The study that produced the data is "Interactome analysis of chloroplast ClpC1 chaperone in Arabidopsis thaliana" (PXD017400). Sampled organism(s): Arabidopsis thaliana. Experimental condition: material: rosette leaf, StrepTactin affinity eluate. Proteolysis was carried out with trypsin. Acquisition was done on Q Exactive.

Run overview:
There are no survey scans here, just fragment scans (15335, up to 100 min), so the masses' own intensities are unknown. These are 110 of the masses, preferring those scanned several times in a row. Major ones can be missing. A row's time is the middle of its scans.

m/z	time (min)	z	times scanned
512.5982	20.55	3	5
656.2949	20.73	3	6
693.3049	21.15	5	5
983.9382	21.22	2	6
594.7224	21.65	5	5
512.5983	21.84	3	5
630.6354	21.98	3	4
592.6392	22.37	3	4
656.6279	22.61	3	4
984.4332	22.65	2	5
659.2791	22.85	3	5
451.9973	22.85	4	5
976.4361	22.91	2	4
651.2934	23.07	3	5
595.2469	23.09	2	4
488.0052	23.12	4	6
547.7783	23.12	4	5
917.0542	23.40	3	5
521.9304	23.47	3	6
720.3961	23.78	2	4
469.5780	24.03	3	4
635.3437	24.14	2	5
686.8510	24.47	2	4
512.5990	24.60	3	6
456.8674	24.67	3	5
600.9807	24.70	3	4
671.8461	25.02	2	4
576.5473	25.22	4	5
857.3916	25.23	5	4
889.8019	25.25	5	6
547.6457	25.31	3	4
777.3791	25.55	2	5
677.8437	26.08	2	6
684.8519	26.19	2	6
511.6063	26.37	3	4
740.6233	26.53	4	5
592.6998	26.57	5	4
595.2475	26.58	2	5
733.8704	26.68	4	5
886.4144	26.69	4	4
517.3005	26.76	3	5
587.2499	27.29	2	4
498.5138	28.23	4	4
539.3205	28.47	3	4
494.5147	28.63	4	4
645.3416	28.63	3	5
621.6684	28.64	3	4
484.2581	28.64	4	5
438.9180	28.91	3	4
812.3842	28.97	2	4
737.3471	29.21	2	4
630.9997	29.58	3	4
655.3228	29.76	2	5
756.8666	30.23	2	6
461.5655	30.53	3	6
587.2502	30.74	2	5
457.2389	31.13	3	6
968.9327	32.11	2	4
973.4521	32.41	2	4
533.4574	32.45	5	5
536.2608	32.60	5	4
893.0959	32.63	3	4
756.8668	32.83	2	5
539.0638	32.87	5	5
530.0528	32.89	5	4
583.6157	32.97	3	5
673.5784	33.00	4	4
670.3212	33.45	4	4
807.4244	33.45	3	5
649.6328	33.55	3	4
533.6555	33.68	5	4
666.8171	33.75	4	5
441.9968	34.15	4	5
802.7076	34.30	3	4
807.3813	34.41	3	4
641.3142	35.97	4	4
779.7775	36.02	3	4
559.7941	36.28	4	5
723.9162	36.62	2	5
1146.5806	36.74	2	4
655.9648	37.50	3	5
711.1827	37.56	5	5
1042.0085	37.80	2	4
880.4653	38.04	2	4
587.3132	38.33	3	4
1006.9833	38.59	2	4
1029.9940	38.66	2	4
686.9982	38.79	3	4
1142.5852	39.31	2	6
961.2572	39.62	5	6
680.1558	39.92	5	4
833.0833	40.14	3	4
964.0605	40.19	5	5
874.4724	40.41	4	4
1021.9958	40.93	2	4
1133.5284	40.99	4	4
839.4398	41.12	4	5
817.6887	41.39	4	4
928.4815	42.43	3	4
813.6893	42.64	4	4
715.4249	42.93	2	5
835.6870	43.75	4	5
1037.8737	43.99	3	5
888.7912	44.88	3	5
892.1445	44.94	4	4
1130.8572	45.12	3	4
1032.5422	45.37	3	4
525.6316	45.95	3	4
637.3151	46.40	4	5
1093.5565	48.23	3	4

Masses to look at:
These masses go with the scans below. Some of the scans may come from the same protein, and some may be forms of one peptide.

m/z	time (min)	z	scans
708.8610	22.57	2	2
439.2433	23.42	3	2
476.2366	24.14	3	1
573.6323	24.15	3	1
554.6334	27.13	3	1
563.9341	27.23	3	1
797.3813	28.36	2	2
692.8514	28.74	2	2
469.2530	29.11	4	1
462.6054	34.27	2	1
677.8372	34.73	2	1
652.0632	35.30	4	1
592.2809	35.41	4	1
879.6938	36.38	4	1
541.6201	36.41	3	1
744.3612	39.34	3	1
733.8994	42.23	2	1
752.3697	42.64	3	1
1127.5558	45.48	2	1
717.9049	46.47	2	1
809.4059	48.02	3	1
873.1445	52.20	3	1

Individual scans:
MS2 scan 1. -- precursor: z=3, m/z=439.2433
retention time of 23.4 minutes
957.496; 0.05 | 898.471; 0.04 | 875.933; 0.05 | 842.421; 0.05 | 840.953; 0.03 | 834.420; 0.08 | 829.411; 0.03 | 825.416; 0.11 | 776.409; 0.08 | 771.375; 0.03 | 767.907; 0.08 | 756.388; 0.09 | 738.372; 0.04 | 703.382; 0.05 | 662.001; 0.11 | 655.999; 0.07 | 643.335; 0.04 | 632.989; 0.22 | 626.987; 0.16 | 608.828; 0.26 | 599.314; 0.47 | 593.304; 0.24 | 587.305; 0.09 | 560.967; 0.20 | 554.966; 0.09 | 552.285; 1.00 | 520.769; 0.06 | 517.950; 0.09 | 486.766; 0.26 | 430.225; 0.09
Ion assignments: no ion series assigned
What it could be: unidentified

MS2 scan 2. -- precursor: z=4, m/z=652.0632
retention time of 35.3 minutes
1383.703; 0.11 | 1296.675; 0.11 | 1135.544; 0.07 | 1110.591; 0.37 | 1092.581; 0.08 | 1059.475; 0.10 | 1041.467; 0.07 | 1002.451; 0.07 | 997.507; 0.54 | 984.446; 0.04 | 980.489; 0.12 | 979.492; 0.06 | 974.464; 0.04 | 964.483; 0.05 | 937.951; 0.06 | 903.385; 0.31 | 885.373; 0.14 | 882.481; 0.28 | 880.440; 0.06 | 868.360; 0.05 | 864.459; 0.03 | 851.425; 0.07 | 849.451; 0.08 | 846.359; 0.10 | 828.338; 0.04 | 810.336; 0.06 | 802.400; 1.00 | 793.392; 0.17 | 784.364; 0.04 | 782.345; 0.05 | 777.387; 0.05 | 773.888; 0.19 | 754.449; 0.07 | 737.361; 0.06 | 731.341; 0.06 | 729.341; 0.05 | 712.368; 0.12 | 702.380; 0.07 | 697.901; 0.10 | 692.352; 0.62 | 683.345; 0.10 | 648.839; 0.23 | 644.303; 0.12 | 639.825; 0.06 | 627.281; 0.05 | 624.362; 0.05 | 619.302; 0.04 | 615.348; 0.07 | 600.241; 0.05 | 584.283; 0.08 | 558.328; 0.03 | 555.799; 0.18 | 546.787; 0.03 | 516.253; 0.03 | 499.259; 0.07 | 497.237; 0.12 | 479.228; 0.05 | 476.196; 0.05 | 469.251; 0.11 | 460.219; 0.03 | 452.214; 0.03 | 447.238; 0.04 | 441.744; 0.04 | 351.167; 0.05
Ion assignments: y4 at 469.251, y5 +D at 584.283, y6 +K at 712.368, y8 +GL at 882.481, y8^2+ at 441.744, y9 +D at 997.507, y9^2+ at 499.259, y10 +I at 1110.591, y10^2+ at 555.799, y11 +W at 1296.675, y11^2+ at 648.839, y12 +S at 1383.703, y12^2+ at 692.352, y13^2+ +Y at 773.888, y13^3+ at 516.253, y14^2+ +G at 802.400, y16^2+ +GV at 880.440, y17^2+ +D at 937.951, b4 at 497.237, b5 +F at 644.303, b6 +S at 731.341, b7 +D at 846.359, b8 +G at 903.385, b9 +V at 1002.451, b10 +G at 1059.475, y8-H2O at 864.459, y9-H2O at 979.492, y9-NH3 at 980.489, y10-H2O at 1092.581, y10-H2O^2+ at 546.787, y11-H2O^2+ at 639.825, y12-H2O^2+ at 683.345, y14-H2O^2+ at 793.392, b3-H2O at 351.167, b4-H2O at 479.228, b5-NH3 at 627.281, b8-H2O at 885.373, b9-H2O at 984.446, b10-H2O at 1041.467, a9 at 974.464
What it could be:
1) [Gln->pyro-Glu]-QKEQFSDGVGYSWIDGLKDHANK: 0.99
From: Asparagine synthetase [glutamine-hydrolyzing] 2 (ASN2, Q9LV77) (or a close relative)

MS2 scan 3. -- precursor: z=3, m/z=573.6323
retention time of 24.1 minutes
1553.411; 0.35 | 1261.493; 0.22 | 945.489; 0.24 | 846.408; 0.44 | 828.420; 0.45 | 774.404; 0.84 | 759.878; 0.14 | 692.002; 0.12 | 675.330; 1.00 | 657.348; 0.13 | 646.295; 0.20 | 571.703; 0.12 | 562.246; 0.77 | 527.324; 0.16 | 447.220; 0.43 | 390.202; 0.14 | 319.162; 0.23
Ion assignments: y3 +GDK at 319.162, y4 +A at 390.202, y5 +G at 447.220, y6 +D at 562.246, y7 +L at 675.330, y8 +V at 774.404, y15^2+ at 759.878, b8 at 846.408, b9 +V at 945.489, b8-H2O at 828.420
What it could be:
1) VTVSKDDTVVLDGAGDK: 0.99
From: Chaperonin CPN60-like 1, mitochondrial (At2g33210, Q8L7B5)

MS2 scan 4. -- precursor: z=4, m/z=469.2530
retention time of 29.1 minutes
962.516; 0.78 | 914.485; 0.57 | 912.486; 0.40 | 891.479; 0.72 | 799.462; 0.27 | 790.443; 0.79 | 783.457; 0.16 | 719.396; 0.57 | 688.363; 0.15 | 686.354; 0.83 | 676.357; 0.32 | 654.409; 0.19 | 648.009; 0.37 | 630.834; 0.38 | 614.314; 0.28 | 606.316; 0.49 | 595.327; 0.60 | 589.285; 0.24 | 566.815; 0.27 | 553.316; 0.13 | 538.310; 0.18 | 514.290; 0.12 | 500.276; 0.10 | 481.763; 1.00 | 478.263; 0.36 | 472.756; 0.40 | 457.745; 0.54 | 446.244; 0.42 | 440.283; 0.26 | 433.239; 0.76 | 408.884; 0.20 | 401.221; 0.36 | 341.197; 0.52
Ion assignments: y3 +HGK at 341.197, y5 +QH at 606.316, y6 +I at 719.396, y7 +A at 790.443, y8 +T at 891.479, y8^2+ at 446.244, y9 +A at 962.516, y9^2+ at 481.763, y10^2+ +I at 538.310, y11^2+ +G at 566.815, y12^2+ +G at 595.327, y13^2+ +A at 630.834, b5 at 500.276, b6 +N at 614.314, b10 at 912.486, y5-NH3 at 589.285, y9-H2O^2+ at 472.756
What it could be:
1) SLAEVNAGGIATAIQHHGK: 0.99
From: hypothetical protein (AT9943_LOCUS8524, A0A7G2EHA6)

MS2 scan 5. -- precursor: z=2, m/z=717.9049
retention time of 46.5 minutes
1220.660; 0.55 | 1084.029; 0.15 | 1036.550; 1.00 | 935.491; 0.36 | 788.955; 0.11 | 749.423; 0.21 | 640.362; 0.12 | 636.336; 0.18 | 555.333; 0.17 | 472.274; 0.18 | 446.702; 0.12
Ion assignments: y5 at 636.336, y6 +I at 749.423, y7 +W at 935.491, y8 +T at 1036.550, y10 +AI at 1220.660
What it could be:
1) LTAITWINEFVK: 0.90
From: Protein VAC14 homolog (VAC14, Q9ZU97)

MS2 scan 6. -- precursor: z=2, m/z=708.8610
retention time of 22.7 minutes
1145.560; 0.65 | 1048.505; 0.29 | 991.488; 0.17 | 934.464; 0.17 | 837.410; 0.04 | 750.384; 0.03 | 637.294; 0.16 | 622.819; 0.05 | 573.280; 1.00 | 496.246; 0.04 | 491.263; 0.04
Ion assignments: y6 at 637.294, y7 +I at 750.384, y8 +S at 837.410, y9 +P at 934.464, y10 +G at 991.488, y10^2+ at 496.246, y11 +G at 1048.505, y12 +P at 1145.560, y12^2+ at 573.280, y13^2+ +V at 622.819
What it could be:
1) ATVPGGPSIAC[Carbamidomethyl]STAK: 0.99
From: Asparagine synthetase [glutamine-hydrolyzing] 2 (ASN2, Q9LV77)

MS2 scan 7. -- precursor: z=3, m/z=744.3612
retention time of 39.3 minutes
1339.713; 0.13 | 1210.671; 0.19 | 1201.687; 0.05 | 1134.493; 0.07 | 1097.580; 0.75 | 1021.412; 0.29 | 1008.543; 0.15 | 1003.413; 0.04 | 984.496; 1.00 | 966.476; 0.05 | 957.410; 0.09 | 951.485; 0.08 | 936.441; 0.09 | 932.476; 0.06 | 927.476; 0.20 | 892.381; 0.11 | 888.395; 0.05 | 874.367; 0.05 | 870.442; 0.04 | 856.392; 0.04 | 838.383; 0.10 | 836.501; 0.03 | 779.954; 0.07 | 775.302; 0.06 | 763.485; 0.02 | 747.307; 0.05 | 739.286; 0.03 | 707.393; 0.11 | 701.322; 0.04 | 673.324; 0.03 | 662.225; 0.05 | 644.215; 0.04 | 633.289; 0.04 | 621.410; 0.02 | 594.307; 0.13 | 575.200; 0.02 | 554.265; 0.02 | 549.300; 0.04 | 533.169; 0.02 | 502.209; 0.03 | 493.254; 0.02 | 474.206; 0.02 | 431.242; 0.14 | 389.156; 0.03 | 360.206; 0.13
Ion assignments: y3 +FHK at 431.242, y4 +Y at 594.307, y5 +L at 707.393, y6 +Y at 870.442, y7 +G at 927.476, y8 +G at 984.496, y9 +L at 1097.580, y9^2+ at 549.300, y10 +I at 1210.671, y11 +E at 1339.713, y17^2+ at 936.441, b6 at 633.289, b9 +GSD at 892.381, b10 +E at 1021.412, b11 +I at 1134.493, b9-H2O at 874.367, b10-H2O at 1003.413
What it could be:
1) M[Oxidation]VLSGEGSDEILGGYLYFHK: 0.99
From: Asparagine synthetase [glutamine-hydrolyzing] 2 (ASN2, Q9LV77)

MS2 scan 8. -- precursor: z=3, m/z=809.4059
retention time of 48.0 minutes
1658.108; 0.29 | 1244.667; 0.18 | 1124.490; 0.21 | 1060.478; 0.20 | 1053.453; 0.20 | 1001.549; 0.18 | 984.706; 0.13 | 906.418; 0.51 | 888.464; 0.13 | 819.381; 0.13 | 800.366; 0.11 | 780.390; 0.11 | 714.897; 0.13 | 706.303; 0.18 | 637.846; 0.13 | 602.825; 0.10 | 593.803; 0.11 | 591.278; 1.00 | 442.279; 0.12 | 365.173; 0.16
Ion assignments: y4 at 591.278, y5 +D at 706.303, y6 +I at 819.381, y7 +S at 906.418, y8 +M[Oxidation] at 1053.453, y9 +A at 1124.490, b10-NH3^2+ at 593.803
What it could be:
1) VPFLDKEFLNVAM[Oxidation]SIDPEW[Dioxidation]K: 0.40
From: Asparagine synthetase [glutamine-hydrolyzing] 2 (ASN2, Q9LV77) (or a close relative), if the peptide is right

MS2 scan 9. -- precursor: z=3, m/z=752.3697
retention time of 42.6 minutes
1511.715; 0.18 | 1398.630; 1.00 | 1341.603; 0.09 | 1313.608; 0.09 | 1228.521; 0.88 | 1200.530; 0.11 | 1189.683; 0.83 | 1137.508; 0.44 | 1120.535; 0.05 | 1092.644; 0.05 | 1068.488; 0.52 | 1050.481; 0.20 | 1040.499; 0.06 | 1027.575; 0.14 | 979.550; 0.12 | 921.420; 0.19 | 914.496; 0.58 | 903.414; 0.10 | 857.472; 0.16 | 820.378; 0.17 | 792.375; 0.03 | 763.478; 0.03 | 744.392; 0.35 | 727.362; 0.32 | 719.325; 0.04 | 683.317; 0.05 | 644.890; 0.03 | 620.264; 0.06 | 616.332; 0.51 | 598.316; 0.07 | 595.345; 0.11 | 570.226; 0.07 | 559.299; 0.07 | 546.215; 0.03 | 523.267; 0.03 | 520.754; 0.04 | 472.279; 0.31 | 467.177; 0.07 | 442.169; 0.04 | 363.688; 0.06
Ion assignments: y4 at 472.279, y5 +S at 559.299, y6 +G at 616.332, y7 +Q at 744.392, y8 +L at 857.472, y9 +G at 914.496, y10 +I at 1027.575, b4 at 442.169, b5 +Q at 570.226, b6 +L at 683.317, b7 +H at 820.378, b8 +T at 921.420, b9 +F at 1068.488, b10 +C[Carbamidomethyl] at 1228.521, b11 +I at 1341.603, b12 +G at 1398.630, b13 +L at 1511.715, y6-H2O at 598.316, y7-NH3 at 727.362, y7-H2O^2+ at 363.688, b8-H2O at 903.414, b9-H2O at 1050.481, a7 at 792.375, a9 at 1040.499, a10 at 1200.530, a11 at 1313.608, int(HTFC[Carbamidomethyl]) at 546.215
What it could be:
1) [Gln->pyro-Glu]-QWGSQLHTFC[Carbamidomethyl]IGLQGSPDLK: 0.99
From: Asparagine synthetase [glutamine-hydrolyzing] 2 (ASN2, Q9LV77)

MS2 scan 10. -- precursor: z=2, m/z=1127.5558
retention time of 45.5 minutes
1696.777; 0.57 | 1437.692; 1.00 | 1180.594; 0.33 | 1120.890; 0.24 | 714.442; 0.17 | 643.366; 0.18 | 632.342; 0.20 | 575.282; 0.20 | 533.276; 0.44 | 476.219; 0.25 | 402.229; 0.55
Ion assignments: y4 at 402.229, y5 +M at 533.276, y6 +V at 632.342, y12 at 1180.594, y15 +ADA at 1437.692, b5 at 476.219, b6 +V at 575.282
What it could be:
1) AADAFVELADASGYGLAVMPSAK: 0.90
From: Pyruvate decarboxylase 2 (PDC2, Q9FFT4)

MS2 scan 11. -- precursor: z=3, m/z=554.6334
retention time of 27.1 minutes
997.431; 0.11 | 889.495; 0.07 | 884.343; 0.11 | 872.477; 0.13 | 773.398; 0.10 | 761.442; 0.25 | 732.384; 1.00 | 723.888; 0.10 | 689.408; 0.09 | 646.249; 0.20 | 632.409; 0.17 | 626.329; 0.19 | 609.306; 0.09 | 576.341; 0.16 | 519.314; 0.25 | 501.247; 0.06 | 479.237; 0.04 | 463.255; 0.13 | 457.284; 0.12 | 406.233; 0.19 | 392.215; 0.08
Ion assignments: y4 at 406.233, y5 +I at 519.314, y6 +I at 632.409, y7 +E at 761.442, y8 +Q at 889.495, y12^2+ at 723.888, b5 at 626.329, b6 +F at 773.398, y8-NH3 at 872.477, b5-NH3 at 609.306, int(PQFQ) at 501.247
What it could be:
1) TNK[Carbamidomethyl]PQFQEIIASTK: 0.35
2) [Carbamidomethyl]-TNKPQFQEIIASTK: 0.35
The peaks do not settle the modification site.
From: ATP synthase subunit alpha, chloroplastic (atpA, P56757), if the peptide is right

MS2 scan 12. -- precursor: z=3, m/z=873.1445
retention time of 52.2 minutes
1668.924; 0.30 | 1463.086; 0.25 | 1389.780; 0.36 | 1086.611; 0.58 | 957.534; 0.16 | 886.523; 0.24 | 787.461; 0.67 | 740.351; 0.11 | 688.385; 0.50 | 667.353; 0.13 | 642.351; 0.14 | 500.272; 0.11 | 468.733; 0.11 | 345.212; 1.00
Ion assignments: y3 +PTK at 345.212, y6 +TEI at 688.385, y7 +V at 787.461, y8 +V at 886.523, y10 +EA at 1086.611, b5 at 500.272, b7 +AA at 642.351
What it could be:
1) TALVDAASVSSLLTTTEAVVTEIPTK: 0.90
From: Chaperonin CPN60-like 1, mitochondrial (At2g33210, Q8L7B5)

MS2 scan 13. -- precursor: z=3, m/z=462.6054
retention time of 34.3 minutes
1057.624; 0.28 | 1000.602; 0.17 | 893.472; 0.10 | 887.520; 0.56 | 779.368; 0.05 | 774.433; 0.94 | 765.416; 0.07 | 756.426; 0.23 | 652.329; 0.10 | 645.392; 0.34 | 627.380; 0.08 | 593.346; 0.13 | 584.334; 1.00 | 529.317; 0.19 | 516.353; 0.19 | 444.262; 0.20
Ion assignments: y4 at 516.353, y5 +E at 645.392, y6 +E at 774.433, y7 +I at 887.520, y7^2+ at 444.262, y8 +L at 1000.602, y9 +G at 1057.624, y9^2+ at 529.317, y10^2+ +Q at 593.346, y5-H2O at 627.380, y6-H2O at 756.426, y10-H2O^2+ at 584.334
What it could be:
1) TVQGLIEELQKK: 0.99
From: Chaperonin 60 subunit alpha 1, chloroplastic (CPN60A1, P21238)

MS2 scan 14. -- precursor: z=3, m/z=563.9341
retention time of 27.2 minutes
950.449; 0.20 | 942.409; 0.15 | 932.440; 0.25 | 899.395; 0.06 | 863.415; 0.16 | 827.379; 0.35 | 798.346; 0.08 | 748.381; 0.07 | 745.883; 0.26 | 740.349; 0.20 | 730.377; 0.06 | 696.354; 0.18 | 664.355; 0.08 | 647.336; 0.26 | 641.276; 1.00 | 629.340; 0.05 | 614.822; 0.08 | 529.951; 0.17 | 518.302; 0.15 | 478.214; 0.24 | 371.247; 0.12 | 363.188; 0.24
Ion assignments: y3 +SEK at 363.188, y4 +D at 478.214, y5 +Y at 641.276, y6 +V at 740.349, y7 +S at 827.379, y8 +D at 942.409, b4 at 518.302, b5 +E at 647.336, b6 +T at 748.381, b7 +D at 863.415, b8 +S at 950.449, b5-H2O at 629.340, b6-H2O at 730.377, b8-H2O at 932.440
What it could be:
1) KELFETDSVYDSEK: 0.99
From: Chaperonin 60 subunit alpha 1, chloroplastic (CPN60A1, P21238)

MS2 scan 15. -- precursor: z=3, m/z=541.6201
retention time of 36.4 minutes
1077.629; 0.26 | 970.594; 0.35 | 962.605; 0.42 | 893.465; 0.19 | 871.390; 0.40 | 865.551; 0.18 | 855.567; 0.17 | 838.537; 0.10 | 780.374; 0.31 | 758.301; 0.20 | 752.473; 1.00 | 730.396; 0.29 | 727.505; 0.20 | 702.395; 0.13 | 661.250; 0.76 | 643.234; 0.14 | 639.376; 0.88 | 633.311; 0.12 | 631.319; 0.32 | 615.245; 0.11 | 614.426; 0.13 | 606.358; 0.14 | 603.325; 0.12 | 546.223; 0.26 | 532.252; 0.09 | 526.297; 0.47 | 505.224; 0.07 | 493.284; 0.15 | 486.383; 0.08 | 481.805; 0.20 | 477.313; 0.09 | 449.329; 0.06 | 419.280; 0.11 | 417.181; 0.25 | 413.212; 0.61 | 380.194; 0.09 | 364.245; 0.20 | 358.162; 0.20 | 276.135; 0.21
Ion assignments: y3 +HEK at 413.212, y4 +I at 526.297, y5 +L at 639.376, y6 +I at 752.473, y7 +L at 865.551, y8 +P at 962.605, y8^2+ at 481.805, y9 +D at 1077.629, b3 +C[Carbamidomethyl]E[Methyl]L at 417.181, b4 +E at 546.223, b5 +D at 661.250, b6 +P at 758.301, b7 +L at 871.390, b5-H2O at 643.234, int(LED) at 358.162, int(IHE) at 380.194
What it could be:
1) C[Carbamidomethyl]E[Methyl]LEDPLILIHEK: 0.80
2) C[Carbamidomethyl]ELE[Methyl]DPLILIHEK: 0.05
The peaks do not settle the modification site.
From: Chaperonin CPN60-like 1, mitochondrial (At2g33210, Q8L7B5)

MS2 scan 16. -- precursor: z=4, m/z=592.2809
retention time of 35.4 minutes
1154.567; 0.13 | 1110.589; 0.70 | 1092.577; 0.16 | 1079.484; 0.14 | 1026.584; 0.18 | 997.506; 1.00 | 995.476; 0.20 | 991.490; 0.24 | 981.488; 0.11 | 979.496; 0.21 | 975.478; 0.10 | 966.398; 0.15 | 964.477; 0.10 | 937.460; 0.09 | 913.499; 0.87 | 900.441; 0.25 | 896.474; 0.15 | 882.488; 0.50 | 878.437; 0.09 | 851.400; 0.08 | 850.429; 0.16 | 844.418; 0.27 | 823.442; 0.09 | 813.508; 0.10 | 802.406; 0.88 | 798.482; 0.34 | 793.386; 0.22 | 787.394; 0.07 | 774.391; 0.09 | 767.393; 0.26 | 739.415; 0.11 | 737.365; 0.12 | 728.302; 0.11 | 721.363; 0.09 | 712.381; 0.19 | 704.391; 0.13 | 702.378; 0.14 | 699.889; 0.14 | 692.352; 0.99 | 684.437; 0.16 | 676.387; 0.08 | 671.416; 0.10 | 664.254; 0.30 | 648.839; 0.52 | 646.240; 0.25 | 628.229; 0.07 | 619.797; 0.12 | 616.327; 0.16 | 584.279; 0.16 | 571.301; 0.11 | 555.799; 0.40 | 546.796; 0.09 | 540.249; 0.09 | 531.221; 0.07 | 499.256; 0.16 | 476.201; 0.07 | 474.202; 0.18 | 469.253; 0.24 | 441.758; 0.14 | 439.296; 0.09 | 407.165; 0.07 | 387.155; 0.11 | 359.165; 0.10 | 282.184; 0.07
Against scan 2, the neutral mass is about 239.13 Da lighter. Shared peaks include scan 2's y8, y9, y9^2+, y10, y10^2+, y11^2+, y12^2+ and y14^2+. Shifted by that mass: that scan's b8 to 664.254 (b6 here).
Ion assignments: y4 at 469.253, y5 +D at 584.279, y6 +K at 712.381, y8 +GL at 882.488, y9 +D at 997.506, y9^2+ at 499.256, y10 +I at 1110.589, y10^2+ at 555.799, y11^2+ +W at 648.839, y12^2+ +S at 692.352, y14^2+ +GY at 802.406, y18^2+ at 981.488, b6 at 664.254, y9-H2O at 979.496, y10-H2O at 1092.577, y10-H2O^2+ at 546.796, y14-H2O^2+ at 793.386, b4-H2O at 474.202, b6-H2O at 646.240, b9-NH3 at 966.398
What it could be:
1) EQFSDGVGYSWIDGLKDHANK: 0.99
From: Asparagine synthetase [glutamine-hydrolyzing] 2 (ASN2, Q9LV77) (or a close relative)

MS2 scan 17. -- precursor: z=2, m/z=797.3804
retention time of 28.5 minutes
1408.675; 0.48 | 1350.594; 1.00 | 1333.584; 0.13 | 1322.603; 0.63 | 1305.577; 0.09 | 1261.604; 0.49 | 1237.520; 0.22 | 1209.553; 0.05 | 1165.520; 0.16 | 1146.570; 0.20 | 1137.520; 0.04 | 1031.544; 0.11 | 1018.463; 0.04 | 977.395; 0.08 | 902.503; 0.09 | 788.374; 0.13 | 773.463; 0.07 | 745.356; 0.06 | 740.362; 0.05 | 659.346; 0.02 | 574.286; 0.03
Ion assignments: y6 at 773.463, y7 +E at 902.503, y8 +E at 1031.544, y9 +D at 1146.570, y10 +D at 1261.604, y11 +F at 1408.675, y12^2+ +A at 740.362, b8 at 977.395, b10 +PY at 1237.520, b11 +L at 1350.594, b11-NH3 at 1333.584, a11 at 1322.603, p-H2O^2+ at 788.374
What it could be:
1) NAFDDEERPYLPK: 0.99
From: Asparagine synthetase [glutamine-hydrolyzing] 2 (ASN2, Q9LV77)

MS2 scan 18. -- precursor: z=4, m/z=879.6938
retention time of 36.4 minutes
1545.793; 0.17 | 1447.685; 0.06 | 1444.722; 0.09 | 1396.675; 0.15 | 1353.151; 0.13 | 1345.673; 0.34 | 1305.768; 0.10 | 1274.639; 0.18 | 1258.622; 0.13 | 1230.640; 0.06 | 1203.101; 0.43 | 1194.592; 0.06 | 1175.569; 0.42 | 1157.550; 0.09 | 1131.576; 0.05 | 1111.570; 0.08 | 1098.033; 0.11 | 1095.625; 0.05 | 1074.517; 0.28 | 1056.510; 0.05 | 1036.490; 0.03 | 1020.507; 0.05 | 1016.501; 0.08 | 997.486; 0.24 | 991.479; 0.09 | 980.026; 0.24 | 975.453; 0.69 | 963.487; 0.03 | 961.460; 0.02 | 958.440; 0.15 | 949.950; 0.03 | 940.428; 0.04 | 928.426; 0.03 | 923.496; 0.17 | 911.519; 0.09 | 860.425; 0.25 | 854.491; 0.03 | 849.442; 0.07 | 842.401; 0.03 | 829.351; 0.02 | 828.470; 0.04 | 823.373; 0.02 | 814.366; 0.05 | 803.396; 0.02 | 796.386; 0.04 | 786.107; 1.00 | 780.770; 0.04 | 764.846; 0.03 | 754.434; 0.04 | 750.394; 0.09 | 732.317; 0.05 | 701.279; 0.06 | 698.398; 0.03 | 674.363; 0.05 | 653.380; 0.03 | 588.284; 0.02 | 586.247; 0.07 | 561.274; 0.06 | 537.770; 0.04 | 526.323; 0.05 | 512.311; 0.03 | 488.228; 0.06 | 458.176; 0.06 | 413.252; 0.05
Ion assignments: y4 at 561.274, y5 +I at 674.363, y6 +E at 803.396, y7 +G at 860.425, y8 +N[Deamidated] at 975.453, y8^2+ at 488.228, y9 +V at 1074.517, y9^2+ at 537.770, y10 +T at 1175.569, y10^2+ at 588.284, y11 +V at 1274.639, y12 +A at 1345.673, y13 +V at 1444.722, y14 +T at 1545.793, y18^2+ at 1016.501, y19^2+ +Y at 1098.033, y21^2+ +PL at 1203.101, y24^2+ +GDQ at 1353.151, y25^2+ +S at 1396.675, y27^3+ +PT at 997.486, b5 at 526.323, b11 at 1111.570, y7-H2O at 842.401, y8-NH3 at 958.440, y9-H2O at 1056.510, y10-H2O at 1157.550, y21-NH3^2+ at 1194.592, y22-NH3^2+ at 1258.622, int(PTSGDQ) at 586.247, int(PLYNED) at 732.317
What it could be:
1) LAIIDPTSGDQPLYNEDKTVAVTVN[Deamidated]GEIYNHK: 0.99
From: Asparagine synthetase [glutamine-hydrolyzing] 2 (ASN2, Q9LV77)

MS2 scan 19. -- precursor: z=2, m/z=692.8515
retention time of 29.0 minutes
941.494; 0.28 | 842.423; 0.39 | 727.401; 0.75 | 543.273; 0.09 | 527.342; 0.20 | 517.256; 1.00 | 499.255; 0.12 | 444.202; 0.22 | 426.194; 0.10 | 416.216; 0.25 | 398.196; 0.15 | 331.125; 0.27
Ion assignments: y5 at 517.256, y7 +PL at 727.401, y8 +D at 842.423, y9 +V at 941.494, b4 at 331.125, b5 +L at 444.202, b6 +V at 543.273, y5-H2O at 499.255, b5-H2O at 426.194, a5 at 416.216
What it could be:
1) AGSDLVDPLPKN[Deamidated]GT: 0.85
From: Asparagine synthetase [glutamine-hydrolyzing] 2 (ASN2, Q9LV77)

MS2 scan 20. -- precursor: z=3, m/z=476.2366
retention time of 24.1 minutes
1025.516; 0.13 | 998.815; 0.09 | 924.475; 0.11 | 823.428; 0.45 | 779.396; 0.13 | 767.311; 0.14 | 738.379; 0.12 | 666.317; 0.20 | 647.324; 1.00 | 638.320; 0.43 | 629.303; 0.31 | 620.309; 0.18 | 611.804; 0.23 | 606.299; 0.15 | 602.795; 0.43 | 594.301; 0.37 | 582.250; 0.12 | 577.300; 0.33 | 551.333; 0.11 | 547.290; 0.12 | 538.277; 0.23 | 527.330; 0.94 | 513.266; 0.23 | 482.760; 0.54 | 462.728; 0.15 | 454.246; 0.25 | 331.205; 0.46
Ion assignments: no ion series assigned
What it could be: not identified

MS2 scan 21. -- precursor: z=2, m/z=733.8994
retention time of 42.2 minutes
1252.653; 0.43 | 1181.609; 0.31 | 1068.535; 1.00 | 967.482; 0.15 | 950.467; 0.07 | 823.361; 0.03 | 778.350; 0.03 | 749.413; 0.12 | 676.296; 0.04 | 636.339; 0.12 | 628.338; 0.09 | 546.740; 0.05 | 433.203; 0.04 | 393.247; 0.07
Relative to scan 5, the neutral mass is about 31.99 Da heavier. Recurring here: that scan's y5 and y6. Shifted by that mass: that scan's y7 to 967.482, y8 to 1068.535, y10 to 1252.653.
Ion assignments: y3 +FVK at 393.247, y5 +NE at 636.339, y6 +I at 749.413, y7 +W[Dioxidation] at 967.482, y8 +T at 1068.535, y9 +I at 1181.609, y10 +A at 1252.653, y7-NH3 at 950.467, int(ITW[Dioxidation]) at 433.203
What it could be:
1) LTAITW[Dioxidation]INEFVK: 0.90
From: Protein VAC14 homolog (VAC14, Q9ZU97)

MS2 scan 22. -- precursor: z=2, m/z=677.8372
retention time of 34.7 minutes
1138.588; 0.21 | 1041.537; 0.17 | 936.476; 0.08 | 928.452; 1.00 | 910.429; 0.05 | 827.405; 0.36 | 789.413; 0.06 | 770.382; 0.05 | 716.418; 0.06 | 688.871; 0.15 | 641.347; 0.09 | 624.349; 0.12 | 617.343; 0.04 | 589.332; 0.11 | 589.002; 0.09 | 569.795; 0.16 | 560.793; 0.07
Ion assignments: y6 at 770.382, y7 +G at 827.405, y8 +T at 928.452, y9 +I at 1041.537, y10 +P at 1138.588, y10^2+ at 569.795, y10-H2O^2+ at 560.793
What it could be:
1) TDPITGETFAFR: 0.99
From: Probable carotenoid cleavage dioxygenase 4, chloroplastic (CCD4, O49675)

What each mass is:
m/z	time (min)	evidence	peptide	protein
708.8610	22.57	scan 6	ATVPGGPSIAC[Carbamidomethyl]STAK	ASN2
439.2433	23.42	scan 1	unknown	-
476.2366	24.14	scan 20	unknown	-
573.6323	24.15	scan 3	VTVSKDDTVVLDGAGDK	At2g33210
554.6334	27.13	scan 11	TNK[Carbamidomethyl]PQFQEIIASTK (only a guess)	atpA, if the peptide is right
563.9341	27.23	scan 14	KELFETDSVYDSEK	CPN60A1
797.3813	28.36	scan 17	NAFDDEERPYLPK	ASN2
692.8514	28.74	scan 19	AGSDLVDPLPKN[Deamidated]GT	ASN2
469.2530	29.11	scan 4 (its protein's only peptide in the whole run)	SLAEVNAGGIATAIQHHGK	hypothetical protein (A0A7G2EHA6) (rests on one peptide)
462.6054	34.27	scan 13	TVQGLIEELQKK	CPN60A1
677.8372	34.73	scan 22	TDPITGETFAFR	CCD4
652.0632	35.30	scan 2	[Gln->pyro-Glu]-QKEQFSDGVGYSWIDGLKDHANK	ASN2 (or a close relative)
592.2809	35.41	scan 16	EQFSDGVGYSWIDGLKDHANK	ASN2 (or a close relative)
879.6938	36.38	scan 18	LAIIDPTSGDQPLYNEDKTVAVTVN[Deamidated]GEIYNHK	ASN2
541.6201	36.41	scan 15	C[Carbamidomethyl]E[Methyl]LEDPLILIHEK (site uncertain)	At2g33210
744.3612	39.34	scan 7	M[Oxidation]VLSGEGSDEILGGYLYFHK	ASN2
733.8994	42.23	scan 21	LTAITW[Dioxidation]INEFVK	VAC14
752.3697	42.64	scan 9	[Gln->pyro-Glu]-QWGSQLHTFC[Carbamidomethyl]IGLQGSPDLK	ASN2
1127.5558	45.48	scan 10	AADAFVELADASGYGLAVMPSAK	PDC2
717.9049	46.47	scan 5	LTAITWINEFVK	VAC14
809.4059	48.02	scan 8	VPFLDKEFLNVAM[Oxidation]SIDPEW[Dioxidation]K (only a guess)	ASN2 (or a close relative), if the peptide is right
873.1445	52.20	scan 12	TALVDAASVSSLLTTTEAVVTEIPTK	At2g33210

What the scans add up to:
- Scans 2, 6, 7, 9, 16, 17, 18 and 19: 8 peptides of Asparagine synthetase [glutamine-hydrolyzing] 2 (ASN2, Q9LV77). These scans cover residues 51-82, 257-276, 338-357, 431-443, 449-471, 513-527 and 565-578 of its 578 residues. 2 of the peptides could also come from a close relative. Scan 8 may belong here too.
- Scans 3, 12 and 15: 3 peptides of Chaperonin CPN60-like 1, mitochondrial (At2g33210, Q8L7B5). These scans cover residues 244-256, 354-370 and 534-559 of its 585 residues.
- Scans 13 and 14: 2 peptides of Chaperonin 60 subunit alpha 1, chloroplastic (CPN60A1, P21238). These scans cover residues 167-178 and 395-408 of its 586 residues.